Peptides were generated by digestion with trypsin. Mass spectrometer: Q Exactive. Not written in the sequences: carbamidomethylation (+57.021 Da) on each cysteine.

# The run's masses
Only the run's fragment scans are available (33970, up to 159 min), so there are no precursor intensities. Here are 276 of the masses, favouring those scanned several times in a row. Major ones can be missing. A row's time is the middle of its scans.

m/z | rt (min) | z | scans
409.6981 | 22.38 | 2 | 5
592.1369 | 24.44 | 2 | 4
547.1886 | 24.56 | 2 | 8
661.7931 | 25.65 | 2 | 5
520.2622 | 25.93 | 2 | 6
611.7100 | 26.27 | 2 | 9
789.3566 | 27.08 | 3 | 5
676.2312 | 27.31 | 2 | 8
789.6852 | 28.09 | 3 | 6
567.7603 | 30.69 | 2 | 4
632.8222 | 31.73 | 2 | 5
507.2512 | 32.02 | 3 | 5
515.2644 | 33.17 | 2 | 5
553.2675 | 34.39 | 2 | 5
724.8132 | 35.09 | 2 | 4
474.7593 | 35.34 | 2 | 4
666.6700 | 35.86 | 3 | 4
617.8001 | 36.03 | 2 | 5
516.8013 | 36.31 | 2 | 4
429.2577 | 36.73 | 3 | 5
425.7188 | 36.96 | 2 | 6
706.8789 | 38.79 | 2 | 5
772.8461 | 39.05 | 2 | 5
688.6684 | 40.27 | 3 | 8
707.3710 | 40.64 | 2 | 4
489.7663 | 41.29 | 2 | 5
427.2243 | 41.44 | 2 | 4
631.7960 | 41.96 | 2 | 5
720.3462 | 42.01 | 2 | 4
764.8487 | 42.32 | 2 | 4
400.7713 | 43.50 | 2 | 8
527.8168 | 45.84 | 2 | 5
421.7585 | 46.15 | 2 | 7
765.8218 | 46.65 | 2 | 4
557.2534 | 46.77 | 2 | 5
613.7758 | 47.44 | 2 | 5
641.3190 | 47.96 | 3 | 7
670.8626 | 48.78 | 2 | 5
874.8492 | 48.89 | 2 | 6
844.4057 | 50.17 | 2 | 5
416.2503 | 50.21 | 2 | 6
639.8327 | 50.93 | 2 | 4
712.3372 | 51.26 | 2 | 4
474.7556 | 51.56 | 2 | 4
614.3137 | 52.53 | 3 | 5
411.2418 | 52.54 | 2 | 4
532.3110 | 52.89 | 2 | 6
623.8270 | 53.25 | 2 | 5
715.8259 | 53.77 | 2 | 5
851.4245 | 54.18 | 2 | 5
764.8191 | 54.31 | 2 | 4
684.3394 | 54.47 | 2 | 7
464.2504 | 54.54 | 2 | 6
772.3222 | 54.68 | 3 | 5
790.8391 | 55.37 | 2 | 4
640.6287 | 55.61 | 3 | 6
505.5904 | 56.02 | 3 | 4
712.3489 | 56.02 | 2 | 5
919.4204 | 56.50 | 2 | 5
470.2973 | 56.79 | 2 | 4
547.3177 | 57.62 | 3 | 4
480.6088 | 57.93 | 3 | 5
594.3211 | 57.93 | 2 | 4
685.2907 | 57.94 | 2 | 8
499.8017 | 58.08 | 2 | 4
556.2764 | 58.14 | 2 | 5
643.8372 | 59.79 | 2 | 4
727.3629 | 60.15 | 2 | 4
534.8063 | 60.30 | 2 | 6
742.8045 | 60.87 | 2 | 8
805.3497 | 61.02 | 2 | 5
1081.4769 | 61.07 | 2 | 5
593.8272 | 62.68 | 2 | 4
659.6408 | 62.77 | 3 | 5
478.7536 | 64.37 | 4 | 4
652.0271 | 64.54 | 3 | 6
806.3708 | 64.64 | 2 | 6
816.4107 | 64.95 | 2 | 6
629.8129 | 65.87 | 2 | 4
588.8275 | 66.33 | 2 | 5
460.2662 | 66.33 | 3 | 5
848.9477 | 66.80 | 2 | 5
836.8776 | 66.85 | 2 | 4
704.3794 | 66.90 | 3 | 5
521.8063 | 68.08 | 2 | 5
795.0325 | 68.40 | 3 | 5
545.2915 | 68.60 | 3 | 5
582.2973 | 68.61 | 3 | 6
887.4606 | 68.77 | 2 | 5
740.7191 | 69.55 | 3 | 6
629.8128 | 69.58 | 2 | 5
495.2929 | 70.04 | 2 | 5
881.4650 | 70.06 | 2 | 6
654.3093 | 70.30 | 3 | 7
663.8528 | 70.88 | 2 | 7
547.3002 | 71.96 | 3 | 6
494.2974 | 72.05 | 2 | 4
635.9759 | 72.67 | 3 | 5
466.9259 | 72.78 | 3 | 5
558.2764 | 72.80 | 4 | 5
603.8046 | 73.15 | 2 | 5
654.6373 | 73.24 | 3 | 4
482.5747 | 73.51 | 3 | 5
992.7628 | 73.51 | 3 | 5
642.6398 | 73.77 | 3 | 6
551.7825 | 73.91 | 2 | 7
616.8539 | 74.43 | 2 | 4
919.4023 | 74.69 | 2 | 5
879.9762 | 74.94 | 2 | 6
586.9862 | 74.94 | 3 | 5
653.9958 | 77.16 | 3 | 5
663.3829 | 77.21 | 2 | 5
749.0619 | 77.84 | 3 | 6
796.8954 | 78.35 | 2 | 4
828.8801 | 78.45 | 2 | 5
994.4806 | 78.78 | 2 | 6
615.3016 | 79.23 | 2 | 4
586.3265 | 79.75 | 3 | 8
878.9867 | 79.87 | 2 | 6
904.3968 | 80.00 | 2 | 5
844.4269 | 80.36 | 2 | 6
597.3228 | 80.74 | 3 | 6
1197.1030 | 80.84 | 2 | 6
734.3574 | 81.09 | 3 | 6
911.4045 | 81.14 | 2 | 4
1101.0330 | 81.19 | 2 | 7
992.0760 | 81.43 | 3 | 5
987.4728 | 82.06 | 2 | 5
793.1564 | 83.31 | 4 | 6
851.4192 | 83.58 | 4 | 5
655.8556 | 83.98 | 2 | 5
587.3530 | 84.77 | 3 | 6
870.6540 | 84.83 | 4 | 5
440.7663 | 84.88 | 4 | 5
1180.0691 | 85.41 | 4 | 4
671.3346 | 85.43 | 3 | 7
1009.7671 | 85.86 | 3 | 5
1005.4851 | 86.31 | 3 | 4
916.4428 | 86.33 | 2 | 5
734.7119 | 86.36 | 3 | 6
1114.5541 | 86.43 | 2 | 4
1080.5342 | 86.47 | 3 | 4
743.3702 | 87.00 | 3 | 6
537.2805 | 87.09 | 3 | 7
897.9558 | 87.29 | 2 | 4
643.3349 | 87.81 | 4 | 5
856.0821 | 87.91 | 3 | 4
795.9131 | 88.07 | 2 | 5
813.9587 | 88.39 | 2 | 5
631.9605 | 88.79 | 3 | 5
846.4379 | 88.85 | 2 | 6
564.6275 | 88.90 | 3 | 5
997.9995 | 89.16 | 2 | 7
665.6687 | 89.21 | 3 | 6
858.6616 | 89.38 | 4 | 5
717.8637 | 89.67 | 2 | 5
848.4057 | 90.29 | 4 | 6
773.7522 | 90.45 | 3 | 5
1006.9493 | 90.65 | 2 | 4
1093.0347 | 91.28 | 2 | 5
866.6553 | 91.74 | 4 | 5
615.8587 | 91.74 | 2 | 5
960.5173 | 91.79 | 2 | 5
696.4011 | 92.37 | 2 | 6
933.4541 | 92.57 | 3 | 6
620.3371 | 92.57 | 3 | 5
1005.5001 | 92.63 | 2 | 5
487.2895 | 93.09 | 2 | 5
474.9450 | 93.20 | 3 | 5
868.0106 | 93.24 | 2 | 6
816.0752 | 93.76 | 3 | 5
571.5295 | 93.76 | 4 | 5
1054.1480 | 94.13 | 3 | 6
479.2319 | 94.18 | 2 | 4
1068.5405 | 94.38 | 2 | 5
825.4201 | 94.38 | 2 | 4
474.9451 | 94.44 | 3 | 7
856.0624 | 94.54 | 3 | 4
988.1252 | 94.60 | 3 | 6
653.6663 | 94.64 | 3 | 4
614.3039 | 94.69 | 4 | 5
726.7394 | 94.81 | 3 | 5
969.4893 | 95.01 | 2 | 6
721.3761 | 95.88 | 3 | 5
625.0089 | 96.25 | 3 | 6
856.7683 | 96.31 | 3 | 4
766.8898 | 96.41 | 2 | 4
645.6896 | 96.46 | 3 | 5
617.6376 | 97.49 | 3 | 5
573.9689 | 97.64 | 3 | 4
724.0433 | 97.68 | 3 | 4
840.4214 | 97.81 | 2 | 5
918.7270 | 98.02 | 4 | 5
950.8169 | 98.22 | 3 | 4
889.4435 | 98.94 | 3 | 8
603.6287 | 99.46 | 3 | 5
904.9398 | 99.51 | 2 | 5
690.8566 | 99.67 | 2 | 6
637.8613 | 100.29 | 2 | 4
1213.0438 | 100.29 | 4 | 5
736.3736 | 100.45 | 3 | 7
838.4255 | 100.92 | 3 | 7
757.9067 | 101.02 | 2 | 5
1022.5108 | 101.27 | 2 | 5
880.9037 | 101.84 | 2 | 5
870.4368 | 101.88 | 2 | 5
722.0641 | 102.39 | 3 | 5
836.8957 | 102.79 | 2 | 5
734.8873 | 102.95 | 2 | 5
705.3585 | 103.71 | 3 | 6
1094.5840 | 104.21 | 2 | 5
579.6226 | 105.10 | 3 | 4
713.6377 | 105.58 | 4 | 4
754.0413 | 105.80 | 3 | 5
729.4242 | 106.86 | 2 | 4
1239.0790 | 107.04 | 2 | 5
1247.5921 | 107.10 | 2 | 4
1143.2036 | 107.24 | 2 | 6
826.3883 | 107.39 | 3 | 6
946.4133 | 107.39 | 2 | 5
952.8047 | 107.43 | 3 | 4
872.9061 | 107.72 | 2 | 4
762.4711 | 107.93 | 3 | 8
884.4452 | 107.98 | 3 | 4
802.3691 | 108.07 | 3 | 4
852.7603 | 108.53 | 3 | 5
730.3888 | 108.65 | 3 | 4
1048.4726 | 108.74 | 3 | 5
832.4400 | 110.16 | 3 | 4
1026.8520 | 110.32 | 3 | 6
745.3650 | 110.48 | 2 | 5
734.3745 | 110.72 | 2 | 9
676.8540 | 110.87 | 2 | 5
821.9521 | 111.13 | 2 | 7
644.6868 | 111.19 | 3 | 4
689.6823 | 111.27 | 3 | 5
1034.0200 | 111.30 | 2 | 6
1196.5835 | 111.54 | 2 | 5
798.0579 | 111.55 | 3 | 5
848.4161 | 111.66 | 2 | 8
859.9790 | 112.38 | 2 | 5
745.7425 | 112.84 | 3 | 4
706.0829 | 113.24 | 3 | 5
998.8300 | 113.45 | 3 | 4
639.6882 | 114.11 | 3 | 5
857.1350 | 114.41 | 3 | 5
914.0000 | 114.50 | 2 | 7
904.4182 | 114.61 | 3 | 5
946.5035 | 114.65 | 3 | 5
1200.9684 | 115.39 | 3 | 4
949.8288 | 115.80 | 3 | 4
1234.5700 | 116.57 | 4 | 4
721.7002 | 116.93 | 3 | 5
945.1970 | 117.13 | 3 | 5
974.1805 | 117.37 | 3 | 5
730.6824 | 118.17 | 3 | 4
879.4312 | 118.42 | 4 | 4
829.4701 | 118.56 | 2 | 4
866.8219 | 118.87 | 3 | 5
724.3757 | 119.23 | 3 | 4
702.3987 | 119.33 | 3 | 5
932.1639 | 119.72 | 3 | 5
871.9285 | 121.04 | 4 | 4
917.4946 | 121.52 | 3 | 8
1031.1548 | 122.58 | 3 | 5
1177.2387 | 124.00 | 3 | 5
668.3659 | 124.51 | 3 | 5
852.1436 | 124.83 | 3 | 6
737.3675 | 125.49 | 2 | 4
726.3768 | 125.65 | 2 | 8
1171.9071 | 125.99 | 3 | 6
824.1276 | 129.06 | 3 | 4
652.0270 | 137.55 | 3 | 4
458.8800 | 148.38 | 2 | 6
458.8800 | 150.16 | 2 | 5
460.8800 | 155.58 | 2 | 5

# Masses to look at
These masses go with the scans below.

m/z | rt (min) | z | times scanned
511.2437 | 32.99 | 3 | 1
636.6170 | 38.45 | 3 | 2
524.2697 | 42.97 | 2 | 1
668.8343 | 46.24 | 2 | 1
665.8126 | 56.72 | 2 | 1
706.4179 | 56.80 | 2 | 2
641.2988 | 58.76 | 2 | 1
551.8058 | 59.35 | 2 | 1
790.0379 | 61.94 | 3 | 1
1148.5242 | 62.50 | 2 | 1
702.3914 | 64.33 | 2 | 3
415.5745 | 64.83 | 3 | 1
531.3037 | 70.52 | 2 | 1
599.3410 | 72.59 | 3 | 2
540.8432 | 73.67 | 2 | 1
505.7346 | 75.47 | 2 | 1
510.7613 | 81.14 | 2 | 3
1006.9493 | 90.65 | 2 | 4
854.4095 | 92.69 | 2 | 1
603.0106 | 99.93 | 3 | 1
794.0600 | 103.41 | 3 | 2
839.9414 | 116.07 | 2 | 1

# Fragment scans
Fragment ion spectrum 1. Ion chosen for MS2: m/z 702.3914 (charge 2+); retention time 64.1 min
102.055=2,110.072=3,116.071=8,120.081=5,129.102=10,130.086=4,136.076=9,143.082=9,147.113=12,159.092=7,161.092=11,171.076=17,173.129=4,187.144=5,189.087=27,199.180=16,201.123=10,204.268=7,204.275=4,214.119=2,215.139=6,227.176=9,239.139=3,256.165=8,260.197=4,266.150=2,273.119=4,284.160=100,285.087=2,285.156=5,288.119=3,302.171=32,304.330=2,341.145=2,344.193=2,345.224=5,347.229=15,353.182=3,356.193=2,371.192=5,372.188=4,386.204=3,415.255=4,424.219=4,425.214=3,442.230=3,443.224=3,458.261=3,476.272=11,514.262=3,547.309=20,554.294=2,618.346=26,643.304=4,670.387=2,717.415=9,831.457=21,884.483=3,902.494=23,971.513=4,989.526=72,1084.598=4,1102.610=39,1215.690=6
Peptide call: STILSANVAAESLK
Assignment confidence: 0.99
Competing matches: none
Annotation:
102.055=2 "imm(E)",110.072=3 "?",116.071=8 "?",120.081=5 "?",129.102=10 "y1-H2O",130.086=4 "y1-NH3",136.076=9 "?",143.082=9 "internal AA",147.113=12 "y1",159.092=7 "?",161.092=11 "a2",171.076=17 "b2-H2O",173.129=4 "internal LS-CO",187.144=5 "internal TI-CO",189.087=27 "b2",199.180=16 "internal IL-CO",201.123=10 "internal LS",204.268=7 "?",204.275=4 "?",214.119=2 "internal NV",215.139=6 "internal TI",227.176=9 "internal IL",239.139=3 "?",256.165=8 "?",260.197=4 "y2",266.150=2 "?",273.119=4 "internal SAN",284.160=100 "b3-H2O",285.087=2 "?",285.156=5 "internal ANV",288.119=3 "internal AES",302.171=32 "b3",304.330=2 "?",341.145=2 "?",344.193=2 "?",345.224=5 "?",347.229=15 "y3",353.182=3 "?",356.193=2 "internal ANVA",371.192=5 "internal VAAE",372.188=4 "internal SANV",386.204=3 "internal LSAN",415.255=4 "b4",424.219=4 "?",425.214=3 "?",442.230=3 "?",443.224=3 "?",458.261=3 "y4-H2O",476.272=11 "y4",514.262=3 "?",547.309=20 "y5",554.294=2 "?",618.346=26 "y6",643.304=4 "?",670.387=2 "?",717.415=9 "y7",831.457=21 "y8",884.483=3 "y9-H2O",902.494=23 "y9",971.513=4 "y10-H2O",989.526=72 "y10",1084.598=4 "y11-H2O",1102.610=39 "y11",1215.690=6 "y12"

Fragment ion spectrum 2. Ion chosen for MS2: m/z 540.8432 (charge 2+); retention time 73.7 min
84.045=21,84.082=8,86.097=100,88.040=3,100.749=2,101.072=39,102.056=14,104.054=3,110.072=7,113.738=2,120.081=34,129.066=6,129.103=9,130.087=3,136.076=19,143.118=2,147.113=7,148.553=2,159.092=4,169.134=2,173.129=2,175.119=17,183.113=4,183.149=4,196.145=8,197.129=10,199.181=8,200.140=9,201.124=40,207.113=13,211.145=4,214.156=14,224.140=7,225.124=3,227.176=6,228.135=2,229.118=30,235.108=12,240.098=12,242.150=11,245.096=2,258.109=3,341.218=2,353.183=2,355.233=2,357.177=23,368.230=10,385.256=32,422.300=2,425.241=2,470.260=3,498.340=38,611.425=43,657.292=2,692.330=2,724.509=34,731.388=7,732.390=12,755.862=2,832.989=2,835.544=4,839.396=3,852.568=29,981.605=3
Peptide call: VEQLILPIR
Assignment confidence: 0.99
Competing matches: none
Annotation:
84.045=21 "imm(E-H2O)",84.082=8 "?",86.097=100 "imm(L/I)",88.040=3 "?",100.749=2 "?",101.072=39 "imm(Q)",102.056=14 "imm(E)",104.054=3 "?",110.072=7 "?",113.738=2 "?",120.081=34 "?",129.066=6 "?",129.103=9 "?",130.087=3 "?",136.076=19 "?",143.118=2 "?",147.113=7 "?",148.553=2 "?",159.092=4 "?",169.134=2 "?",173.129=2 "?",175.119=17 "y1",183.113=4 "?",183.149=4 "internal LP-CO",196.145=8 "?",197.129=10 "?",199.181=8 "internal LI-CO",200.140=9 "?",201.124=40 "a2",207.113=13 "?",211.145=4 "internal LP",214.156=14 "internal QL-CO",224.140=7 "?",225.124=3 "?",227.176=6 "internal LI",228.135=2 "?",229.118=30 "b2",235.108=12 "?",240.098=12 "internal EQ-H2O",242.150=11 "internal QL",245.096=2 "?",258.109=3 "internal EQ",341.218=2 "?",353.183=2 "?",355.233=2 "internal QLI",357.177=23 "b3",368.230=10 "y3-NH3",385.256=32 "y3",422.300=2 "?",425.241=2 "?",470.260=3 "b4",498.340=38 "y4",611.425=43 "y5",657.292=2 "?",692.330=2 "?",724.509=34 "y6",731.388=7 "?",732.390=12 "?",755.862=2 "?",832.989=2 "?",835.544=4 "y7-NH3",839.396=3 "?",852.568=29 "y7",981.605=3 "y8"

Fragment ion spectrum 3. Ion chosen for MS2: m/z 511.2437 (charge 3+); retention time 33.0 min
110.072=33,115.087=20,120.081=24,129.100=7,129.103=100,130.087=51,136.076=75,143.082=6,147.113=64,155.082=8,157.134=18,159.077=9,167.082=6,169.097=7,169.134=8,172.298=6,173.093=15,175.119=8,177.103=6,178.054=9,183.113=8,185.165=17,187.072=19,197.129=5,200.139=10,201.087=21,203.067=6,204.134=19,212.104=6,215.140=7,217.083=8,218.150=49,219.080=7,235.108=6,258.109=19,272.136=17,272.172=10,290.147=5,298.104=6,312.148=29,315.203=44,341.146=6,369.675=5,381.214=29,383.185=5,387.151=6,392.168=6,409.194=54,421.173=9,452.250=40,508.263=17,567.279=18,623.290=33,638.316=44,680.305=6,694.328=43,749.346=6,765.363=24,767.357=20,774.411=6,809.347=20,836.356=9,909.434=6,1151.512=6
Peptide call: DRHVDAAEADAYAK
Assignment confidence: 0.99
Competing matches: none
Annotation:
110.072=33 "imm(H)",115.087=20 "internal AA-CO",120.081=24 "?",129.100=7 "?",129.103=100 "y1-H2O",130.087=51 "y1-NH3",136.076=75 "imm(Y)",143.082=6 "internal AA",147.113=64 "y1",155.082=8 "?",157.134=18 "?",159.077=9 "internal DA-CO",167.082=6 "?",169.097=7 "?",169.134=8 "?",172.298=6 "?",173.093=15 "internal AE-CO",175.119=8 "?",177.103=6 "?",178.054=9 "?",183.113=8 "?",185.165=17 "?",187.072=19 "internal DA",197.129=5 "?",200.139=10 "y2-H2O",201.087=21 "internal AE",203.067=6 "?",204.134=19 "?",212.104=6 "?",215.140=7 "?",217.083=8 "?",218.150=49 "y2",219.080=7 "?",235.108=6 "internal AY",258.109=19 "internal DAA",272.136=17 "b2",272.172=10 "?",290.147=5 "?",298.104=6 "?",312.148=29 "b5^2+",315.203=44 "?",341.146=6 "?",369.675=5 "?",381.214=29 "y3",383.185=5 "b7^2+",387.151=6 "internal DAAE",392.168=6 "b3-NH3",409.194=54 "b3",421.173=9 "internal ADAY",452.250=40 "y4",508.263=17 "b4",567.279=18 "y5",623.290=33 "b5",638.316=44 "y6",680.305=6 "?",694.328=43 "b6",749.346=6 "y7-H2O",765.363=24 "b7",767.357=20 "y7",774.411=6 "?",809.347=20 "?",836.356=9 "?",909.434=6 "y9",1151.512=6 "b11"

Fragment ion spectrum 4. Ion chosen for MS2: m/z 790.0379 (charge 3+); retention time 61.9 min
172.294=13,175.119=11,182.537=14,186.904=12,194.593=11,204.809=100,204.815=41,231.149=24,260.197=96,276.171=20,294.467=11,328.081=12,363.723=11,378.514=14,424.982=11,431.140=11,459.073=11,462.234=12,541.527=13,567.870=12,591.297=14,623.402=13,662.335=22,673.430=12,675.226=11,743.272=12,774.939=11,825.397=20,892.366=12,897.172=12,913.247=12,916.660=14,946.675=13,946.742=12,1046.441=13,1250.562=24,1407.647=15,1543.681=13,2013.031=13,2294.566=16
Peptide call: KFADDGEELLSSNHYASDEIK
Assignment confidence: 0.90
Competing matches: none
Annotation:
172.294=13 "?",175.119=11 "?",182.537=14 "?",186.904=12 "?",194.593=11 "?",204.809=100 "?",204.815=41 "?",231.149=24 "?",260.197=96 "y2",276.171=20 "b2",294.467=11 "?",328.081=12 "?",363.723=11 "?",378.514=14 "?",424.982=11 "?",431.140=11 "internal DGEE",459.073=11 "?",462.234=12 "b4",541.527=13 "?",567.870=12 "?",591.297=14 "y5",623.402=13 "?",662.335=22 "y6",673.430=12 "?",675.226=11 "?",743.272=12 "?",774.939=11 "?",825.397=20 "y7",892.366=12 "b8",897.172=12 "?",913.247=12 "?",916.660=14 "?",946.675=13 "?",946.742=12 "?",1046.441=13 "b19-NH3^2+",1250.562=24 "y11",1407.647=15 "?",1543.681=13 "?",2013.031=13 "?",2294.566=16 "?"

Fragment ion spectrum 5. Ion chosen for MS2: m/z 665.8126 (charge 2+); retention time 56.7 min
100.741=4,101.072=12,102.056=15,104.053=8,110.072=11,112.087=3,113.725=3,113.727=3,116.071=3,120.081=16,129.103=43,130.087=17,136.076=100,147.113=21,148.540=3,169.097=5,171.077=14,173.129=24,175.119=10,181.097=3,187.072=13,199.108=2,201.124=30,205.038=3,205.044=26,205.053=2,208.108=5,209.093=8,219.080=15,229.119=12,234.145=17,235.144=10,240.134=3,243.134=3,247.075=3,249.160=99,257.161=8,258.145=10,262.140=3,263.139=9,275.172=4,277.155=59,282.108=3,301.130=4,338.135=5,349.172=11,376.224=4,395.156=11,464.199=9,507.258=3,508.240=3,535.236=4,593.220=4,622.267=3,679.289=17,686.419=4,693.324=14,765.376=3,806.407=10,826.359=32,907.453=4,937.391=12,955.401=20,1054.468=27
Peptide call: IYVEFGSADDSK
Assignment confidence: 0.99
Competing matches: none
Annotation:
100.741=4 "?",101.072=12 "?",102.056=15 "imm(E)",104.053=8 "?",110.072=11 "?",112.087=3 "?",113.725=3 "?",113.727=3 "?",116.071=3 "?",120.081=16 "imm(F)",129.103=43 "y1-H2O",130.087=17 "y1-NH3",136.076=100 "imm(Y)",147.113=21 "y1",148.540=3 "?",169.097=5 "?",171.077=14 "?",173.129=24 "?",175.119=10 "?",181.097=3 "?",187.072=13 "internal AD",199.108=2 "?",201.124=30 "internal VE-CO",205.038=3 "?",205.044=26 "?",205.053=2 "?",208.108=5 "?",209.093=8 "?",219.080=15 "?",229.119=12 "internal VE",234.145=17 "y2",235.144=10 "internal YV-CO",240.134=3 "?",243.134=3 "?",247.075=3 "?",249.160=99 "a2",257.161=8 "?",258.145=10 "?",262.140=3 "?",263.139=9 "internal YV",275.172=4 "?",277.155=59 "b2",282.108=3 "?",301.130=4 "?",338.135=5 "?",349.172=11 "y3",376.224=4 "b3",395.156=11 "?",464.199=9 "y4",507.258=3 "?",508.240=3 "?",535.236=4 "y5",593.220=4 "?",622.267=3 "y6",679.289=17 "y7",686.419=4 "?",693.324=14 "?",765.376=3 "?",806.407=10 "?",826.359=32 "y8",907.453=4 "?",937.391=12 "y9-H2O",955.401=20 "y9",1054.468=27 "y10"

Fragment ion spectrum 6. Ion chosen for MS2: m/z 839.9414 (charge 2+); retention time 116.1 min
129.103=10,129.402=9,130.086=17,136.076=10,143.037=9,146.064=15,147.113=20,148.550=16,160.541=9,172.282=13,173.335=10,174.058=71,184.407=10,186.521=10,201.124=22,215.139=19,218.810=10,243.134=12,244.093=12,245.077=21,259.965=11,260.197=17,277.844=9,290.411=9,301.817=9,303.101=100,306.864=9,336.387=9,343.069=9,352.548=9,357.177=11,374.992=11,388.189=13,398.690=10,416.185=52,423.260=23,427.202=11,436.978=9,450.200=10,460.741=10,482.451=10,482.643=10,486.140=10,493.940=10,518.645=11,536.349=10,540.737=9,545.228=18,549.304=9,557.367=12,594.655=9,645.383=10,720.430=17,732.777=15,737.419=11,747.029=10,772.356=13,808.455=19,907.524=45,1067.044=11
Peptide call: (+42.01)-MELENIVANTVYLK
Assignment confidence: 0.99
Competing matches: none
Annotation:
129.103=10 "y1-H2O",129.402=9 "?",130.086=17 "y1-NH3",136.076=10 "imm(Y)",143.037=9 "?",146.064=15 "a1",147.113=20 "y1",148.550=16 "?",160.541=9 "?",172.282=13 "?",173.335=10 "?",174.058=71 "b1",184.407=10 "?",186.521=10 "?",201.124=22 "internal TV",215.139=19 "internal EL-CO",218.810=10 "?",243.134=12 "internal EL",244.093=12 "internal EN",245.077=21 "?",259.965=11 "?",260.197=17 "y2",277.844=9 "?",290.411=9 "?",301.817=9 "?",303.101=100 "b2",306.864=9 "?",336.387=9 "?",343.069=9 "?",352.548=9 "?",357.177=11 "internal LEN",374.992=11 "?",388.189=13 "a3",398.690=10 "?",416.185=52 "b3",423.260=23 "y3",427.202=11 "?",436.978=9 "?",450.200=10 "?",460.741=10 "?",482.451=10 "?",482.643=10 "?",486.140=10 "?",493.940=10 "?",518.645=11 "?",536.349=10 "?",540.737=9 "?",545.228=18 "b4",549.304=9 "?",557.367=12 "?",594.655=9 "?",645.383=10 "?",720.430=17 "?",732.777=15 "?",737.419=11 "y6",747.029=10 "?",772.356=13 "b6",808.455=19 "y7",907.524=45 "y8",1067.044=11 "?"

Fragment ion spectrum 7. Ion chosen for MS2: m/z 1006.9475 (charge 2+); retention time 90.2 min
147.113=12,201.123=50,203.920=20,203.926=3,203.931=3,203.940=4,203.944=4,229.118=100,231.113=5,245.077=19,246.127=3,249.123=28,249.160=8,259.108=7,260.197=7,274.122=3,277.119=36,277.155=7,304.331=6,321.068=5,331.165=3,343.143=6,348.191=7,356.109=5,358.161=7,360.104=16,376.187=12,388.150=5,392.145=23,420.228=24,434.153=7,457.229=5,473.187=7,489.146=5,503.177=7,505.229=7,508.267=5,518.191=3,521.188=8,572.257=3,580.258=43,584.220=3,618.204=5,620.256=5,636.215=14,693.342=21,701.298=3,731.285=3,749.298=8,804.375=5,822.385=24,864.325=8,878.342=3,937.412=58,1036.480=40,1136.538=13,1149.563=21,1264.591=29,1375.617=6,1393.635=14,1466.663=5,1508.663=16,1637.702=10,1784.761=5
Peptide call: VEFEDEDLVDELCCIK
Assignment confidence: 0.99
Competing matches: none
Annotation:
147.113=12 "y1",201.123=50 "a2",203.920=20 "?",203.926=3 "?",203.931=3 "?",203.940=4 "?",203.944=4 "?",229.118=100 "b2",231.113=5 "?",245.077=19 "internal ED",246.127=3 "internal LC-CO",249.123=28 "internal EF-CO",249.160=8 "?",259.108=7 "internal EF-H2O",260.197=7 "y2",274.122=3 "internal LC",277.119=36 "internal EF",277.155=7 "?",304.331=6 "?",321.068=5 "internal CC",331.165=3 "?",343.143=6 "?",348.191=7 "a3",356.109=5 "?",358.161=7 "internal EDL",360.104=16 "internal DED",376.187=12 "b3",388.150=5 "?",392.145=23 "internal FED",420.228=24 "y3",434.153=7 "internal LCC",457.229=5 "internal EDLV",473.187=7 "internal DEDL",489.146=5 "internal EDED",503.177=7 "?",505.229=7 "b4",508.267=5 "?",518.191=3 "internal DELC",521.188=8 "internal EFED",572.257=3 "?",580.258=43 "y4",584.220=3 "?",618.204=5 "?",620.256=5 "b5",636.215=14 "?",693.342=21 "y5",701.298=3 "?",731.285=3 "b6-H2O",749.298=8 "b6",804.375=5 "y6-H2O",822.385=24 "y6",864.325=8 "b7",878.342=3 "?",937.412=58 "y7",1036.480=40 "y8",1136.538=13 "?",1149.563=21 "y9",1264.591=29 "y10",1375.617=6 "y11-H2O",1393.635=14 "y11",1466.663=5 "?",1508.663=16 "y12",1637.702=10 "y13",1784.761=5 "y14"

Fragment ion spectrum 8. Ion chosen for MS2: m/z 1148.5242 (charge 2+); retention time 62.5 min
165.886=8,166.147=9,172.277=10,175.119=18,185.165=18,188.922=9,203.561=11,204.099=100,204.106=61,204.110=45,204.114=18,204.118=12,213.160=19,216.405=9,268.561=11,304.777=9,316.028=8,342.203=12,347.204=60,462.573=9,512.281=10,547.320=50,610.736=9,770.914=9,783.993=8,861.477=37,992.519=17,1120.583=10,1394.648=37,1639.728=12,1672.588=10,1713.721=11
Peptide call: LVEAEDNMNCQMSNITVTAR
Assignment confidence: 0.99
Competing matches: none
Annotation:
165.886=8 "?",166.147=9 "?",172.277=10 "?",175.119=18 "y1",185.165=18 "a2",188.922=9 "?",203.561=11 "?",204.099=100 "?",204.106=61 "?",204.110=45 "?",204.114=18 "?",204.118=12 "?",213.160=19 "b2",216.405=9 "?",268.561=11 "?",304.777=9 "?",316.028=8 "?",342.203=12 "b3",347.204=60 "y3",462.573=9 "?",512.281=10 "?",547.320=50 "y5",610.736=9 "?",770.914=9 "?",783.993=8 "?",861.477=37 "y8",992.519=17 "y9",1120.583=10 "y10",1394.648=37 "y12",1639.728=12 "y14",1672.588=10 "?",1713.721=11 "?"

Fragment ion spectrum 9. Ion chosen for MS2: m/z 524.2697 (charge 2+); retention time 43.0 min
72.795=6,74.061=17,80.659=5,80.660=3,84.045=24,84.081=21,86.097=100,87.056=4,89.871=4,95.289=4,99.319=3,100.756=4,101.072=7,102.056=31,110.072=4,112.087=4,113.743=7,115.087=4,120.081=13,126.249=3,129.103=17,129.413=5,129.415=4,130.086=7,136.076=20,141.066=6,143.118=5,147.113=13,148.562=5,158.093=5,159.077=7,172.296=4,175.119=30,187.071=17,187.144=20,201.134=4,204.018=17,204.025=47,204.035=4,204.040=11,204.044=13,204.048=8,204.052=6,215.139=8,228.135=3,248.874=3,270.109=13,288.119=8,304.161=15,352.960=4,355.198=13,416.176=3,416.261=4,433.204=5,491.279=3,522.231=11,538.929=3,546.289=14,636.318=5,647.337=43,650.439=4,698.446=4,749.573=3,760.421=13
Peptide call: ADTLTIEER
Assignment confidence: 0.99
Competing matches: none
Annotation:
72.795=6 "?",74.061=17 "imm(T)",80.659=5 "?",80.660=3 "?",84.045=24 "imm(E-H2O)",84.081=21 "?",86.097=100 "imm(L/I)",87.056=4 "?",89.871=4 "?",95.289=4 "?",99.319=3 "?",100.756=4 "?",101.072=7 "?",102.056=31 "imm(E)",110.072=4 "?",112.087=4 "imm(R-NH3)",113.743=7 "?",115.087=4 "?",120.081=13 "?",126.249=3 "?",129.103=17 "?",129.413=5 "?",129.415=4 "?",130.086=7 "?",136.076=20 "?",141.066=6 "?",143.118=5 "?",147.113=13 "?",148.562=5 "?",158.093=5 "y1-NH3",159.077=7 "a2",172.296=4 "?",175.119=30 "y1",187.071=17 "b2",187.144=20 "?",201.134=4 "?",204.018=17 "?",204.025=47 "?",204.035=4 "?",204.040=11 "?",204.044=13 "?",204.048=8 "?",204.052=6 "?",215.139=8 "?",228.135=3 "?",248.874=3 "?",270.109=13 "b3-H2O",288.119=8 "b3",304.161=15 "y2",352.960=4 "?",355.198=13 "?",416.176=3 "y3-NH3",416.261=4 "?",433.204=5 "y3",491.279=3 "?",522.231=11 "?",538.929=3 "?",546.289=14 "y4",636.318=5 "?",647.337=43 "y5",650.439=4 "?",698.446=4 "?",749.573=3 "?",760.421=13 "y6"

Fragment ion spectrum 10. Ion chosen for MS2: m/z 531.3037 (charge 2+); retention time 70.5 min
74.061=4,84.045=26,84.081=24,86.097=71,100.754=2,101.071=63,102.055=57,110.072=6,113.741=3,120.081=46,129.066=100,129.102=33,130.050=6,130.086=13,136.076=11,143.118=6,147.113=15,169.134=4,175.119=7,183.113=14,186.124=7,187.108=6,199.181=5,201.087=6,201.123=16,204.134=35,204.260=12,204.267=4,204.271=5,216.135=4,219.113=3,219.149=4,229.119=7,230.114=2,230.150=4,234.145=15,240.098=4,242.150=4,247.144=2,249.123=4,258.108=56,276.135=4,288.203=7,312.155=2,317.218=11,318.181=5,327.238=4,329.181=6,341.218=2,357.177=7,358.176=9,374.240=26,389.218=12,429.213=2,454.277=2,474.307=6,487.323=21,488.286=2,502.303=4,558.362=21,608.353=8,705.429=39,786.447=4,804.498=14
Peptide call: GAEVFALGIGK
Assignment confidence: 0.99
Competing matches: none
Annotation:
74.061=4 "?",84.045=26 "imm(E-H2O)",84.081=24 "imm(K-NH3)",86.097=71 "imm(L/I)",100.754=2 "?",101.071=63 "a2",102.055=57 "imm(E)",110.072=6 "?",113.741=3 "?",120.081=46 "imm(F)",129.066=100 "b2",129.102=33 "y1-H2O",130.050=6 "?",130.086=13 "y1-NH3",136.076=11 "?",143.118=6 "?",147.113=15 "y1",169.134=4 "?",175.119=7 "?",183.113=14 "?",186.124=7 "y2-H2O",187.108=6 "y2-NH3",199.181=5 "?",201.087=6 "internal AE",201.123=16 "internal EV-CO",204.134=35 "y2",204.260=12 "?",204.267=4 "?",204.271=5 "?",216.135=4 "?",219.113=3 "internal FA",219.149=4 "internal VF-CO",229.119=7 "internal EV",230.114=2 "a3",230.150=4 "?",234.145=15 "?",240.098=4 "b3-H2O",242.150=4 "internal ALG",247.144=2 "internal VF",249.123=4 "?",258.108=56 "b3",276.135=4 "?",288.203=7 "?",312.155=2 "?",317.218=11 "y3",318.181=5 "internal VFA",327.238=4 "?",329.181=6 "a4",341.218=2 "internal LGIG",357.177=7 "b4",358.176=9 "?",374.240=26 "y4",389.218=12 "internal FALG",429.213=2 "?",454.277=2 "?",474.307=6 "?",487.323=21 "y5",488.286=2 "?",502.303=4 "?",558.362=21 "y6",608.353=8 "?",705.429=39 "y7",786.447=4 "?",804.498=14 "y8"

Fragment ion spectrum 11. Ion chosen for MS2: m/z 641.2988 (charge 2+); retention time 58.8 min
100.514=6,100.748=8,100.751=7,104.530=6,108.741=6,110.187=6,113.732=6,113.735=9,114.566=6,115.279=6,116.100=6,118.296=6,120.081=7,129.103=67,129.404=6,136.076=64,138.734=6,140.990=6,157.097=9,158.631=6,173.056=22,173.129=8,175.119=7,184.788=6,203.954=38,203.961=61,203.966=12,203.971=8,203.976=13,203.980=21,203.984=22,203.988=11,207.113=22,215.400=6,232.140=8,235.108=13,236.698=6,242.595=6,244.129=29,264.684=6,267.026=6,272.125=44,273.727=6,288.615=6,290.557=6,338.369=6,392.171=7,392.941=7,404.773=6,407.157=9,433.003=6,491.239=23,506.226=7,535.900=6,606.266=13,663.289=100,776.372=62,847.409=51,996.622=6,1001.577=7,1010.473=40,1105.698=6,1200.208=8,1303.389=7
Peptide call: DGVYALGDVCGR
Assignment confidence: 0.99
Competing matches: none
Annotation:
100.514=6 "?",100.748=8 "?",100.751=7 "?",104.530=6 "?",108.741=6 "?",110.187=6 "?",113.732=6 "?",113.735=9 "?",114.566=6 "?",115.279=6 "?",116.100=6 "?",118.296=6 "?",120.081=7 "?",129.103=67 "internal GV-CO",129.404=6 "?",136.076=64 "imm(Y)",138.734=6 "?",140.990=6 "?",157.097=9 "internal GV",158.631=6 "?",173.056=22 "b2",173.129=8 "?",175.119=7 "y1",184.788=6 "?",203.954=38 "?",203.961=61 "?",203.966=12 "?",203.971=8 "?",203.976=13 "?",203.980=21 "?",203.984=22 "?",203.988=11 "?",207.113=22 "internal YA-CO",215.400=6 "?",232.140=8 "y2",235.108=13 "internal YA",236.698=6 "?",242.595=6 "?",244.129=29 "a3",264.684=6 "?",267.026=6 "?",272.125=44 "b3",273.727=6 "?",288.615=6 "?",290.557=6 "?",338.369=6 "?",392.171=7 "y3",392.941=7 "?",404.773=6 "?",407.157=9 "?",433.003=6 "?",491.239=23 "y4",506.226=7 "b5",535.900=6 "?",606.266=13 "y5",663.289=100 "y6",776.372=62 "y7",847.409=51 "y8",996.622=6 "?",1001.577=7 "?",1010.473=40 "y9",1105.698=6 "?",1200.208=8 "?",1303.389=7 "?"

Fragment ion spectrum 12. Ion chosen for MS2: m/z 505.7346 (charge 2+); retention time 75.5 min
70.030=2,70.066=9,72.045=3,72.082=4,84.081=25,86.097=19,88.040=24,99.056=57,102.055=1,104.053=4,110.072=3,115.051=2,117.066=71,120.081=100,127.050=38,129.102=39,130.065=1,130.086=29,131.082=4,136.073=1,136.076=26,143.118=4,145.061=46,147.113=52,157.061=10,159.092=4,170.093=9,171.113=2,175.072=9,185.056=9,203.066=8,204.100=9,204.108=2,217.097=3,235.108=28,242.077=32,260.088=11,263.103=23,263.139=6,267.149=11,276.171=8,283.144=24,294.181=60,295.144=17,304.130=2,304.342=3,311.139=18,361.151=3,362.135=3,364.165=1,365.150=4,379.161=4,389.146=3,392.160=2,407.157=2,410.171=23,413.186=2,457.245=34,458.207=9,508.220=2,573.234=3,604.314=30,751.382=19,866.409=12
Peptide call: GSDFFYFK
Assignment confidence: 0.99
Competing matches: none
Annotation:
70.030=2 "?",70.066=9 "?",72.045=3 "?",72.082=4 "?",84.081=25 "imm(K-NH3)",86.097=19 "?",88.040=24 "imm(D)",99.056=57 "?",102.055=1 "?",104.053=4 "?",110.072=3 "?",115.051=2 "?",117.066=71 "a2",120.081=100 "imm(F)",127.050=38 "b2-H2O",129.102=39 "y1-H2O",130.065=1 "?",130.086=29 "y1-NH3",131.082=4 "?",136.073=1 "?",136.076=26 "imm(Y)",143.118=4 "?",145.061=46 "b2",147.113=52 "y1",157.061=10 "?",159.092=4 "?",170.093=9 "?",171.113=2 "?",175.072=9 "internal SD-CO",185.056=9 "internal SD-H2O",203.066=8 "internal SD",204.100=9 "?",204.108=2 "?",217.097=3 "?",235.108=28 "internal DF-CO",242.077=32 "b3-H2O",260.088=11 "b3",263.103=23 "internal DF",263.139=6 "?",267.149=11 "internal FF-CO",276.171=8 "y2-H2O",283.144=24 "internal FY-CO",294.181=60 "y2",295.144=17 "internal FF",304.130=2 "?",304.342=3 "?",311.139=18 "internal FY",361.151=3 "?",362.135=3 "?",364.165=1 "?",365.150=4 "?",379.161=4 "a4",389.146=3 "b4-H2O",392.160=2 "?",407.157=2 "b4",410.171=23 "internal DFF",413.186=2 "?",457.245=34 "y3",458.207=9 "internal FFY",508.220=2 "?",573.234=3 "internal DFFY",604.314=30 "y4",751.382=19 "y5",866.409=12 "y6"

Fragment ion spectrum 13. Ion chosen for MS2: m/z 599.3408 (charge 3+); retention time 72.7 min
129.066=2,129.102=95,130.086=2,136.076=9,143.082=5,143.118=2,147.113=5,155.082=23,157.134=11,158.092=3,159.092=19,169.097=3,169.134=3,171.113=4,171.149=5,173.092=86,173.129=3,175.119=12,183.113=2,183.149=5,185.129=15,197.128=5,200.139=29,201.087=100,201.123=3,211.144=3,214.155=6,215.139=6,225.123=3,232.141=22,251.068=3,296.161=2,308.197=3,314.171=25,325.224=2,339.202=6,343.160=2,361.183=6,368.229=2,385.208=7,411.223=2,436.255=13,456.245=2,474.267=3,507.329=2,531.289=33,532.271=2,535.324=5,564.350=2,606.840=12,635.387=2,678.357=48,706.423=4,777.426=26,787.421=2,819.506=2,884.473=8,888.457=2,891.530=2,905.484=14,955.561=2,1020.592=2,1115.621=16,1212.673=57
Peptide call: AELAAKPPIQVFGIEGR
Assignment confidence: 0.99
Competing matches: none
Annotation:
129.066=2 "?",129.102=95 "?",130.086=2 "?",136.076=9 "?",143.082=5 "internal AA",143.118=2 "internal GI-CO",147.113=5 "?",155.082=23 "?",157.134=11 "internal LA-CO",158.092=3 "y1-NH3",159.092=19 "?",169.097=3 "?",169.134=3 "?",171.113=4 "internal GI",171.149=5 "?",173.092=86 "a2",173.129=3 "?",175.119=12 "y1",183.113=2 "?",183.149=5 "internal PI-CO",185.129=15 "internal LA",197.128=5 "?",200.139=29 "internal AK",201.087=100 "b2",201.123=3 "?",211.144=3 "internal PI",214.155=6 "?",215.139=6 "?",225.123=3 "?",232.141=22 "y2",251.068=3 "?",296.161=2 "b3-H2O",308.197=3 "internal PPI",314.171=25 "b3",325.224=2 "?",339.202=6 "internal PIQ",343.160=2 "?",361.183=6 "y3",368.229=2 "internal AAKP",385.208=7 "b4",411.223=2 "?",436.255=13 "internal PPIQ",456.245=2 "b5",474.267=3 "y4",507.329=2 "?",531.289=33 "y5",532.271=2 "?",535.324=5 "internal PPIQV",564.350=2 "?",606.840=12 "y11^2+",635.387=2 "?",678.357=48 "y6",706.423=4 "?",777.426=26 "y7",787.421=2 "?",819.506=2 "?",884.473=8 "?",888.457=2 "y8-NH3",891.530=2 "b9",905.484=14 "y8",955.561=2 "?",1020.592=2 "?",1115.621=16 "y10",1212.673=57 "y11"

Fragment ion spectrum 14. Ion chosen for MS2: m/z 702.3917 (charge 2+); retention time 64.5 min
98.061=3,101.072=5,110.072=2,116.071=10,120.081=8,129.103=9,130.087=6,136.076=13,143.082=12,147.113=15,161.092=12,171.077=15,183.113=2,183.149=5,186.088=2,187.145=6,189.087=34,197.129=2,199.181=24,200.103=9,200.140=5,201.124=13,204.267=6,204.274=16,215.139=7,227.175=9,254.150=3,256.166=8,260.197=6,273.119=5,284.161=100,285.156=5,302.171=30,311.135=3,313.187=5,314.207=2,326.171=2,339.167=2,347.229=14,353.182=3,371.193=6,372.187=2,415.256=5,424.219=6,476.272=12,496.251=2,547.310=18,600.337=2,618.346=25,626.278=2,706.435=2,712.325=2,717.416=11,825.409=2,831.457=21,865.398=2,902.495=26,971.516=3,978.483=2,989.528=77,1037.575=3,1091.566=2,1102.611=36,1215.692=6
Same precursor as scan 1 and at about the same time. The peaks in common include scan 1's y5, y6, y7, y8, y9, y10, y11 and y12.
Peptide call: STILSANVAAESLK
Assignment confidence: 0.99
Competing matches: none
Annotation:
98.061=3 "?",101.072=5 "?",110.072=2 "?",116.071=10 "?",120.081=8 "?",129.103=9 "y1-H2O",130.087=6 "y1-NH3",136.076=13 "?",143.082=12 "internal AA",147.113=15 "y1",161.092=12 "a2",171.077=15 "b2-H2O",183.113=2 "internal LS-H2O",183.149=5 "?",186.088=2 "internal AN",187.145=6 "internal TI-CO",189.087=34 "b2",197.129=2 "internal TI-H2O",199.181=24 "internal IL-CO",200.103=9 "?",200.140=5 "?",201.124=13 "internal LS",204.267=6 "?",204.274=16 "?",215.139=7 "internal TI",227.175=9 "internal IL",254.150=3 "?",256.166=8 "?",260.197=6 "y2",273.119=5 "internal SAN",284.161=100 "b3-H2O",285.156=5 "internal ANV",302.171=30 "b3",311.135=3 "?",313.187=5 "?",314.207=2 "internal ILS",326.171=2 "?",339.167=2 "?",347.229=14 "y3",353.182=3 "?",371.193=6 "internal VAAE",372.187=2 "internal SANV",415.256=5 "b4",424.219=6 "?",476.272=12 "y4",496.251=2 "?",547.310=18 "y5",600.337=2 "y6-H2O",618.346=25 "y6",626.278=2 "?",706.435=2 "?",712.325=2 "?",717.416=11 "y7",825.409=2 "?",831.457=21 "y8",865.398=2 "?",902.495=26 "y9",971.516=3 "y10-H2O",978.483=2 "?",989.528=77 "y10",1037.575=3 "?",1091.566=2 "?",1102.611=36 "y11",1215.692=6 "y12"

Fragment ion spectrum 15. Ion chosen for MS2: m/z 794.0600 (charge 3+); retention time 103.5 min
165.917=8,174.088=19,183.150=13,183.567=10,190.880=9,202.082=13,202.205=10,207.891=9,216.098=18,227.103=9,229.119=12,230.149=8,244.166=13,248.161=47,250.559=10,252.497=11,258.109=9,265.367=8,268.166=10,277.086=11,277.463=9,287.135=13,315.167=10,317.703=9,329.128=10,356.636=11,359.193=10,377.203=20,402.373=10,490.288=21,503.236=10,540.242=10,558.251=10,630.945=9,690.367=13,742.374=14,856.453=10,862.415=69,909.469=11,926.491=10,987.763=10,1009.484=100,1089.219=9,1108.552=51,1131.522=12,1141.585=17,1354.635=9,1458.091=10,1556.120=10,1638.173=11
Peptide call: no reliable match

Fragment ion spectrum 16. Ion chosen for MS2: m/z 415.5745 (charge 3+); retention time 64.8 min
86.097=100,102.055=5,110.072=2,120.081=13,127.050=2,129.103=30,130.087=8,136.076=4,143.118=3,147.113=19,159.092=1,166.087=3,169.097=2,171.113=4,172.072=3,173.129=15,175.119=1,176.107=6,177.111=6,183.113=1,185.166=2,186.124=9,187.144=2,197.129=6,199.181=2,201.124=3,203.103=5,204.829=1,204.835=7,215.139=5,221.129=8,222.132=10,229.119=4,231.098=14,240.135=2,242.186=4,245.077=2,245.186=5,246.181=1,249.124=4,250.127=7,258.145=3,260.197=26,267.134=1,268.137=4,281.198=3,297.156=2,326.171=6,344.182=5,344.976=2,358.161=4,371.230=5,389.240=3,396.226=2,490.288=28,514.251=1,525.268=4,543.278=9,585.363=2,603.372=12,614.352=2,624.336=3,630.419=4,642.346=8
Peptide call: GKLDEVITELK
Assignment confidence: 0.99
Competing matches: none
Annotation:
86.097=100 "imm(L/I)",102.055=5 "imm(E)",110.072=2 "?",120.081=13 "?",127.050=2 "?",129.103=30 "y1-H2O",130.087=8 "y1-NH3",136.076=4 "?",143.118=3 "?",147.113=19 "y1",159.092=1 "?",166.087=3 "?",169.097=2 "b2-NH3",171.113=4 "?",172.072=3 "?",173.129=15 "?",175.119=1 "?",176.107=6 "?",177.111=6 "?",183.113=1 "?",185.166=2 "?",186.124=9 "b2",187.144=2 "internal IT-CO",197.129=6 "internal IT-H2O",199.181=2 "?",201.124=3 "internal LD-CO",203.103=5 "internal TE-CO",204.829=1 "?",204.835=7 "?",215.139=5 "internal IT",221.129=8 "?",222.132=10 "?",229.119=4 "internal LD",231.098=14 "internal TE",240.135=2 "?",242.186=4 "y2-H2O",245.077=2 "internal DE",245.186=5 "?",246.181=1 "?",249.124=4 "?",250.127=7 "?",258.145=3 "?",260.197=26 "y2",267.134=1 "?",268.137=4 "?",281.198=3 "b3-H2O",297.156=2 "?",326.171=6 "internal ITE-H2O",344.182=5 "internal ITE",344.976=2 "?",358.161=4 "internal LDE",371.230=5 "y3-H2O",389.240=3 "y3",396.226=2 "b4-H2O",490.288=28 "y4",514.251=1 "?",525.268=4 "b5-H2O",543.278=9 "b5",585.363=2 "y5-H2O",603.372=12 "y5",614.352=2 "a6",624.336=3 "b6-H2O",630.419=4 "?",642.346=8 "b6"

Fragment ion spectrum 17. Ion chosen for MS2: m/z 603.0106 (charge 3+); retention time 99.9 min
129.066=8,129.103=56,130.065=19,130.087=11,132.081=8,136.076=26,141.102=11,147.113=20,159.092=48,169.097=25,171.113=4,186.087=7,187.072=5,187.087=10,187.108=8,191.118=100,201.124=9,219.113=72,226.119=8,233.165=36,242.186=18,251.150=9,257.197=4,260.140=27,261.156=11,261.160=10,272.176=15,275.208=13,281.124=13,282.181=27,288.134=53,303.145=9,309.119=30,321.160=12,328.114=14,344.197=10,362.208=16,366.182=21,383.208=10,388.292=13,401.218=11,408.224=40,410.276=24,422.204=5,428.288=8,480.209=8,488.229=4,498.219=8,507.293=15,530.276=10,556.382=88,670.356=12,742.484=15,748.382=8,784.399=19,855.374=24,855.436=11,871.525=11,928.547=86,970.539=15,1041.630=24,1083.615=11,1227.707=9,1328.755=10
Peptide call: FAFITWIGESVPALKK
Assignment confidence: 0.99
Competing matches: none
Annotation:
129.066=8 "?",129.103=56 "y1-H2O",130.065=19 "?",130.087=11 "y1-NH3",132.081=8 "?",136.076=26 "?",141.102=11 "internal PA-CO",147.113=20 "y1",159.092=48 "imm(W)",169.097=25 "internal PA",171.113=4 "internal IG",186.087=7 "?",187.072=5 "internal GE",187.087=10 "?",187.108=8 "internal SV",191.118=100 "a2",201.124=9 "?",219.113=72 "b2",226.119=8 "?",233.165=36 "internal FI-CO",242.186=18 "internal LK",251.150=9 "?",257.197=4 "y2-H2O",260.140=27 "internal TW-CO",261.156=11 "?",261.160=10 "internal FI",272.176=15 "?",275.208=13 "y2",281.124=13 "?",282.181=27 "internal PAL",288.134=53 "internal TW",303.145=9 "?",309.119=30 "?",321.160=12 "?",328.114=14 "?",344.197=10 "internal FIT-H2O",362.208=16 "internal FIT",366.182=21 "b3",383.208=10 "internal ITW-H2O",388.292=13 "y3",401.218=11 "internal ITW",408.224=40 "?",410.276=24 "internal PALK",422.204=5 "?",428.288=8 "?",480.209=8 "?",488.229=4 "?",498.219=8 "?",507.293=15 "?",530.276=10 "?",556.382=88 "y5",670.356=12 "?",742.484=15 "y7",748.382=8 "b6-H2O",784.399=19 "?",855.374=24 "?",855.436=11 "?",871.525=11 "y8",928.547=86 "y9",970.539=15 "?",1041.630=24 "y10",1083.615=11 "?",1227.707=9 "y11",1328.755=10 "y12"

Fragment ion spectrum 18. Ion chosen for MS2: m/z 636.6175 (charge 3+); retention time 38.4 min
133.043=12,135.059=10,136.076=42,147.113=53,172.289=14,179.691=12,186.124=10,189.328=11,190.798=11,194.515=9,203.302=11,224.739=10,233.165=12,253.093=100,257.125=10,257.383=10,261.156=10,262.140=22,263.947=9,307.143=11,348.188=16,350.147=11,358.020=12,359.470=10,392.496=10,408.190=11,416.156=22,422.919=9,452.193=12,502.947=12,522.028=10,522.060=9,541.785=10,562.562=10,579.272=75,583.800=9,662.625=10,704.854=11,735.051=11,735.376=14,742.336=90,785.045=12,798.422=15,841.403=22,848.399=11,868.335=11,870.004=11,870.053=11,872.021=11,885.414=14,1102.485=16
Peptide call: DHYPHGVCTVYGSSSGGK
Assignment confidence: 0.99
Competing matches: none
Annotation:
133.043=12 "imm(C(cam))",135.059=10 "?",136.076=42 "imm(Y)",147.113=53 "y1",172.289=14 "?",179.691=12 "?",186.124=10 "y2-H2O",189.328=11 "?",190.798=11 "?",194.515=9 "?",203.302=11 "?",224.739=10 "?",233.165=12 "?",253.093=100 "b2",257.125=10 "?",257.383=10 "?",261.156=10 "y3",262.140=22 "?",263.947=9 "?",307.143=11 "?",348.188=16 "y4",350.147=11 "?",358.020=12 "?",359.470=10 "?",392.496=10 "?",408.190=11 "?",416.156=22 "b3",422.919=9 "?",452.193=12 "?",502.947=12 "?",522.028=10 "?",522.060=9 "?",541.785=10 "?",562.562=10 "?",579.272=75 "y7",583.800=9 "?",662.625=10 "?",704.854=11 "?",735.051=11 "?",735.376=14 "?",742.336=90 "y8",785.045=12 "?",798.422=15 "?",841.403=22 "y9",848.399=11 "?",868.335=11 "?",870.004=11 "?",870.053=11 "?",872.021=11 "?",885.414=14 "?",1102.485=16 "y11"

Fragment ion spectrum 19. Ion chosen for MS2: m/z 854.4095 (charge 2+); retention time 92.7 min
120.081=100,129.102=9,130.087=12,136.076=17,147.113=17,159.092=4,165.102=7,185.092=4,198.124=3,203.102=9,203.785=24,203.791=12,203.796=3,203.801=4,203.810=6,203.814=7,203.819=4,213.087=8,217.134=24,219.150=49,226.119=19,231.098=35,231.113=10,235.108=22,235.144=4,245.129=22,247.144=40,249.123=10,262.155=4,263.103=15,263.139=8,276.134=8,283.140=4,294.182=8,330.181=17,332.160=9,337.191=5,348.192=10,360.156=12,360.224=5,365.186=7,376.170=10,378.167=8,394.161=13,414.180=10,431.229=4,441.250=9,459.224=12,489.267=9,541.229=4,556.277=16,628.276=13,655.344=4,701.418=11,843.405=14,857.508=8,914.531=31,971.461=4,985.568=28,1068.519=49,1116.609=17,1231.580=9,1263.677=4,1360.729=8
Peptide call: VFTEYPQGMVDFFK
Assignment confidence: 0.99
Competing matches: none
Annotation:
120.081=100 "imm(F)",129.102=9 "y1-H2O",130.087=12 "y1-NH3",136.076=17 "imm(Y)",147.113=17 "y1",159.092=4 "?",165.102=7 "?",185.092=4 "?",198.124=3 "internal PQ-CO",203.102=9 "internal TE-CO",203.785=24 "?",203.791=12 "?",203.796=3 "?",203.801=4 "?",203.810=6 "?",203.814=7 "?",203.819=4 "?",213.087=8 "internal TE-H2O",217.134=24 "?",219.150=49 "a2",226.119=19 "internal PQ",231.098=35 "internal TE",231.113=10 "internal FT-H2O",235.108=22 "internal DF-CO",235.144=4 "?",245.129=22 "?",247.144=40 "b2",249.123=10 "internal FT",262.155=4 "?",263.103=15 "internal DF",263.139=8 "?",276.134=8 "?",283.140=4 "internal PQG",294.182=8 "y2",330.181=17 "b3-H2O",332.160=9 "?",337.191=5 "?",348.192=10 "b3",360.156=12 "internal FTE-H2O",360.224=5 "?",365.186=7 "?",376.170=10 "?",378.167=8 "internal FTE",394.161=13 "internal TEY",414.180=10 "internal PQGM",431.229=4 "?",441.250=9 "y3",459.224=12 "b4-H2O",489.267=9 "?",541.229=4 "internal FTEY",556.277=16 "y4",628.276=13 "internal PQGMVD",655.344=4 "y5",701.418=11 "?",843.405=14 "y7",857.508=8 "?",914.531=31 "?",971.461=4 "y8",985.568=28 "?",1068.519=49 "y9",1116.609=17 "?",1231.580=9 "y10",1263.677=4 "?",1360.729=8 "?"

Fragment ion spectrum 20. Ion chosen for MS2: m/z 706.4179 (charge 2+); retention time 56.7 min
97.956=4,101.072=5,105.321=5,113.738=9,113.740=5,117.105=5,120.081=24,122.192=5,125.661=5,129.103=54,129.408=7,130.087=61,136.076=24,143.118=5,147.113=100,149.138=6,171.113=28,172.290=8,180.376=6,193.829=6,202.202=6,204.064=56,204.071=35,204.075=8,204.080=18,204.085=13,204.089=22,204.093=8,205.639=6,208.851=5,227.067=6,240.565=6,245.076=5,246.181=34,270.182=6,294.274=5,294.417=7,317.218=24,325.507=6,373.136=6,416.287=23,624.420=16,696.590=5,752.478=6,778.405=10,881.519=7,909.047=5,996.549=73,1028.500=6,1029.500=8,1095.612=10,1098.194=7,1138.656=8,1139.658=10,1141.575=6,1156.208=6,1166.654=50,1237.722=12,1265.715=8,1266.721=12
Peptide call: RIQILQEDVAVK
Assignment confidence: 0.99
Competing matches: none
Annotation:
97.956=4 "?",101.072=5 "imm(Q)",105.321=5 "?",113.738=9 "?",113.740=5 "?",117.105=5 "?",120.081=24 "?",122.192=5 "?",125.661=5 "?",129.103=54 "y1-H2O",129.408=7 "?",130.087=61 "y1-NH3",136.076=24 "?",143.118=5 "internal VA-CO",147.113=100 "y1",149.138=6 "?",171.113=28 "internal VA",172.290=8 "?",180.376=6 "?",193.829=6 "?",202.202=6 "?",204.064=56 "?",204.071=35 "?",204.075=8 "?",204.080=18 "?",204.085=13 "?",204.089=22 "?",204.093=8 "?",205.639=6 "?",208.851=5 "?",227.067=6 "internal ED-H2O",240.565=6 "?",245.076=5 "internal ED",246.181=34 "y2",270.182=6 "internal VAV",294.274=5 "?",294.417=7 "?",317.218=24 "y3",325.507=6 "?",373.136=6 "internal QED",416.287=23 "y4",624.420=16 "b5",696.590=5 "?",752.478=6 "b6",778.405=10 "?",881.519=7 "b7",909.047=5 "?",996.549=73 "b8",1028.500=6 "?",1029.500=8 "?",1095.612=10 "b9",1098.194=7 "?",1138.656=8 "a10",1139.658=10 "a10 isotope",1141.575=6 "?",1156.208=6 "?",1166.654=50 "b10",1237.722=12 "y11-H2O",1265.715=8 "b11",1266.721=12 "b11 isotope"

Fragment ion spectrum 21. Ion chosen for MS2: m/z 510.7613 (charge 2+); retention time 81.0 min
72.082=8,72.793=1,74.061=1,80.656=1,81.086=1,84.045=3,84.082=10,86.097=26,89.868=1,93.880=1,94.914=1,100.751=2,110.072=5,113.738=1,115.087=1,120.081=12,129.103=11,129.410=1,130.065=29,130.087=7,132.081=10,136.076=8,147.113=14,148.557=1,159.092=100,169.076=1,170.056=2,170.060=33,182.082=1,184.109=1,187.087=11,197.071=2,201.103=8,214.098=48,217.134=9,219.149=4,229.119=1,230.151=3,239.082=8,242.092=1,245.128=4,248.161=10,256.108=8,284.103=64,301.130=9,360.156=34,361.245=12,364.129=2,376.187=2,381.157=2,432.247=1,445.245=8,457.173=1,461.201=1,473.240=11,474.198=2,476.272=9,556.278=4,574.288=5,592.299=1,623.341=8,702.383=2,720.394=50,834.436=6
Peptide call: WNPFDLTK
Assignment confidence: 0.99
Competing matches: none
Annotation:
72.082=8 "?",72.793=1 "?",74.061=1 "imm(T)",80.656=1 "?",81.086=1 "?",84.045=3 "?",84.082=10 "imm(K-NH3)",86.097=26 "imm(L/I)",89.868=1 "?",93.880=1 "?",94.914=1 "?",100.751=2 "?",110.072=5 "?",113.738=1 "?",115.087=1 "?",120.081=12 "imm(F)",129.103=11 "y1-H2O",129.410=1 "?",130.065=29 "?",130.087=7 "y1-NH3",132.081=10 "?",136.076=8 "?",147.113=14 "y1",148.557=1 "?",159.092=100 "imm(W)",169.076=1 "?",170.056=2 "?",170.060=33 "?",182.082=1 "?",184.109=1 "?",187.087=11 "?",197.071=2 "?",201.103=8 "?",214.098=48 "?",217.134=9 "internal PF-CO",219.149=4 "?",229.119=1 "internal DL",230.151=3 "y2-H2O",239.082=8 "?",242.092=1 "?",245.128=4 "internal PF",248.161=10 "y2",256.108=8 "?",284.103=64 "b2-NH3",301.130=9 "b2",360.156=34 "internal PFD",361.245=12 "y3",364.129=2 "?",376.187=2 "internal FDL",381.157=2 "b3-NH3",432.247=1 "?",445.245=8 "?",457.173=1 "?",461.201=1 "?",473.240=11 "internal PFDL",474.198=2 "internal NPFD",476.272=9 "y4",556.278=4 "?",574.288=5 "internal PFDLT",592.299=1 "?",623.341=8 "y5",702.383=2 "y6-H2O",720.394=50 "y6",834.436=6 "y7"

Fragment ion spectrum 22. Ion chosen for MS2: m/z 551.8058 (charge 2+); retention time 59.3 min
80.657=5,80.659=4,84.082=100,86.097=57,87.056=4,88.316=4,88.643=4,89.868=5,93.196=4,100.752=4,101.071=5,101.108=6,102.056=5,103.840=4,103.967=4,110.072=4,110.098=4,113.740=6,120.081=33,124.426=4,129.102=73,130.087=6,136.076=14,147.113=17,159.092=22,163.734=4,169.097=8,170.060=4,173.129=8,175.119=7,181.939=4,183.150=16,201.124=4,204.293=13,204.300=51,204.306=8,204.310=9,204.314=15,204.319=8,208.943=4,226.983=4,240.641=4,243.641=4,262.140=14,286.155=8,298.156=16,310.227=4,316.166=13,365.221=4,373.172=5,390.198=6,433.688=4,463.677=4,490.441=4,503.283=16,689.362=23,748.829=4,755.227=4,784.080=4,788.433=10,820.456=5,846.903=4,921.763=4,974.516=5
Peptide call: KWVWIQDK
Assignment confidence: 0.99
Competing matches: none
Annotation:
80.657=5 "?",80.659=4 "?",84.082=100 "imm(K-NH3)",86.097=57 "imm(L/I)",87.056=4 "?",88.316=4 "?",88.643=4 "?",89.868=5 "?",93.196=4 "?",100.752=4 "?",101.071=5 "imm(Q)",101.108=6 "a1",102.056=5 "?",103.840=4 "?",103.967=4 "?",110.072=4 "?",110.098=4 "?",113.740=6 "?",120.081=33 "?",124.426=4 "?",129.102=73 "y1-H2O",130.087=6 "y1-NH3",136.076=14 "?",147.113=17 "y1",159.092=22 "imm(W)",163.734=4 "?",169.097=8 "?",170.060=4 "?",173.129=8 "?",175.119=7 "?",181.939=4 "?",183.150=16 "?",201.124=4 "?",204.293=13 "?",204.300=51 "?",204.306=8 "?",204.310=9 "?",204.314=15 "?",204.319=8 "?",208.943=4 "?",226.983=4 "?",240.641=4 "?",243.641=4 "?",262.140=14 "y2",286.155=8 "?",298.156=16 "b2-NH3",310.227=4 "?",316.166=13 "?",365.221=4 "?",373.172=5 "y3-NH3",390.198=6 "y3",433.688=4 "?",463.677=4 "?",490.441=4 "?",503.283=16 "y4",689.362=23 "y5",748.829=4 "?",755.227=4 "?",784.080=4 "?",788.433=10 "y6",820.456=5 "?",846.903=4 "?",921.763=4 "?",974.516=5 "y7"

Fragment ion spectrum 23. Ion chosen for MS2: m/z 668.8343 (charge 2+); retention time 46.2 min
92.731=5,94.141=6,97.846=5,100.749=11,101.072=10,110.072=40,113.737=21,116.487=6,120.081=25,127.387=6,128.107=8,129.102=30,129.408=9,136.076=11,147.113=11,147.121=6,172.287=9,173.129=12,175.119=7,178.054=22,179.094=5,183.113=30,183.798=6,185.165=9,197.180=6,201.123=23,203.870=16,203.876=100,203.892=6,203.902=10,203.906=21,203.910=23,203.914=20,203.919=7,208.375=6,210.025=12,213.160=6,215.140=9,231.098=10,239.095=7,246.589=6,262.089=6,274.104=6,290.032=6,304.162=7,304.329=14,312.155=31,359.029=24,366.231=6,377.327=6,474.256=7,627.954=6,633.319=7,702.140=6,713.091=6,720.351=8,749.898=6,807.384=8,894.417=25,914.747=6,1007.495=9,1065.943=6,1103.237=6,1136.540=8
Peptide call: VTELSSSLSEER
Assignment confidence: 0.99
Competing matches: none
Annotation:
92.731=5 "?",94.141=6 "?",97.846=5 "?",100.749=11 "?",101.072=10 "?",110.072=40 "?",113.737=21 "?",116.487=6 "?",120.081=25 "?",127.387=6 "?",128.107=8 "?",129.102=30 "?",129.408=9 "?",136.076=11 "?",147.113=11 "?",147.121=6 "?",172.287=9 "?",173.129=12 "a2",175.119=7 "y1",178.054=22 "?",179.094=5 "?",183.113=30 "b2-H2O",183.798=6 "?",185.165=9 "?",197.180=6 "?",201.123=23 "b2",203.870=16 "?",203.876=100 "?",203.892=6 "?",203.902=10 "?",203.906=21 "?",203.910=23 "?",203.914=20 "?",203.919=7 "?",208.375=6 "?",210.025=12 "?",213.160=6 "?",215.140=9 "?",231.098=10 "?",239.095=7 "?",246.589=6 "?",262.089=6 "?",274.104=6 "?",290.032=6 "?",304.162=7 "y2",304.329=14 "?",312.155=31 "b3-H2O",359.029=24 "?",366.231=6 "?",377.327=6 "?",474.256=7 "?",627.954=6 "?",633.319=7 "y5",702.140=6 "?",713.091=6 "?",720.351=8 "y6",749.898=6 "?",807.384=8 "y7",894.417=25 "y8",914.747=6 "?",1007.495=9 "y9",1065.943=6 "?",1103.237=6 "?",1136.540=8 "y10"

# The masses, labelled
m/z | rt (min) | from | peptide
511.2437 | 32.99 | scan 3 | DRHVDAAEADAYAK
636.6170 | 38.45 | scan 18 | DHYPHGVCTVYGSSSGGK
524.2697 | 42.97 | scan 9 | ADTLTIEER
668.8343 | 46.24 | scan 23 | VTELSSSLSEER
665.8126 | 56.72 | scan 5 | IYVEFGSADDSK
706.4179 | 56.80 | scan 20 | RIQILQEDVAVK
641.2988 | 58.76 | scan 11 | DGVYALGDVCGR
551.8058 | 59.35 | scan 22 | KWVWIQDK
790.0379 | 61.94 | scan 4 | KFADDGEELLSSNHYASDEIK
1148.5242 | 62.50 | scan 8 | LVEAEDNMNCQMSNITVTAR
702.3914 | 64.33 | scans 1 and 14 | STILSANVAAESLK
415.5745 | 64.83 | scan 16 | GKLDEVITELK
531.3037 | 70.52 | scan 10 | GAEVFALGIGK
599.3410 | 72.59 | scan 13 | AELAAKPPIQVFGIEGR
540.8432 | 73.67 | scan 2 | VEQLILPIR
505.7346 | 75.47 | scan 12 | GSDFFYFK
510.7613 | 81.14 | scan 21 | WNPFDLTK
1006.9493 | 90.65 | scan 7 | VEFEDEDLVDELCCIK
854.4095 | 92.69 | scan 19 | VFTEYPQGMVDFFK
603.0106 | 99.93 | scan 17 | FAFITWIGESVPALKK
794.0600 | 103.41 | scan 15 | unknown
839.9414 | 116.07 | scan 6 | (+42.01)-MELENIVANTVYLK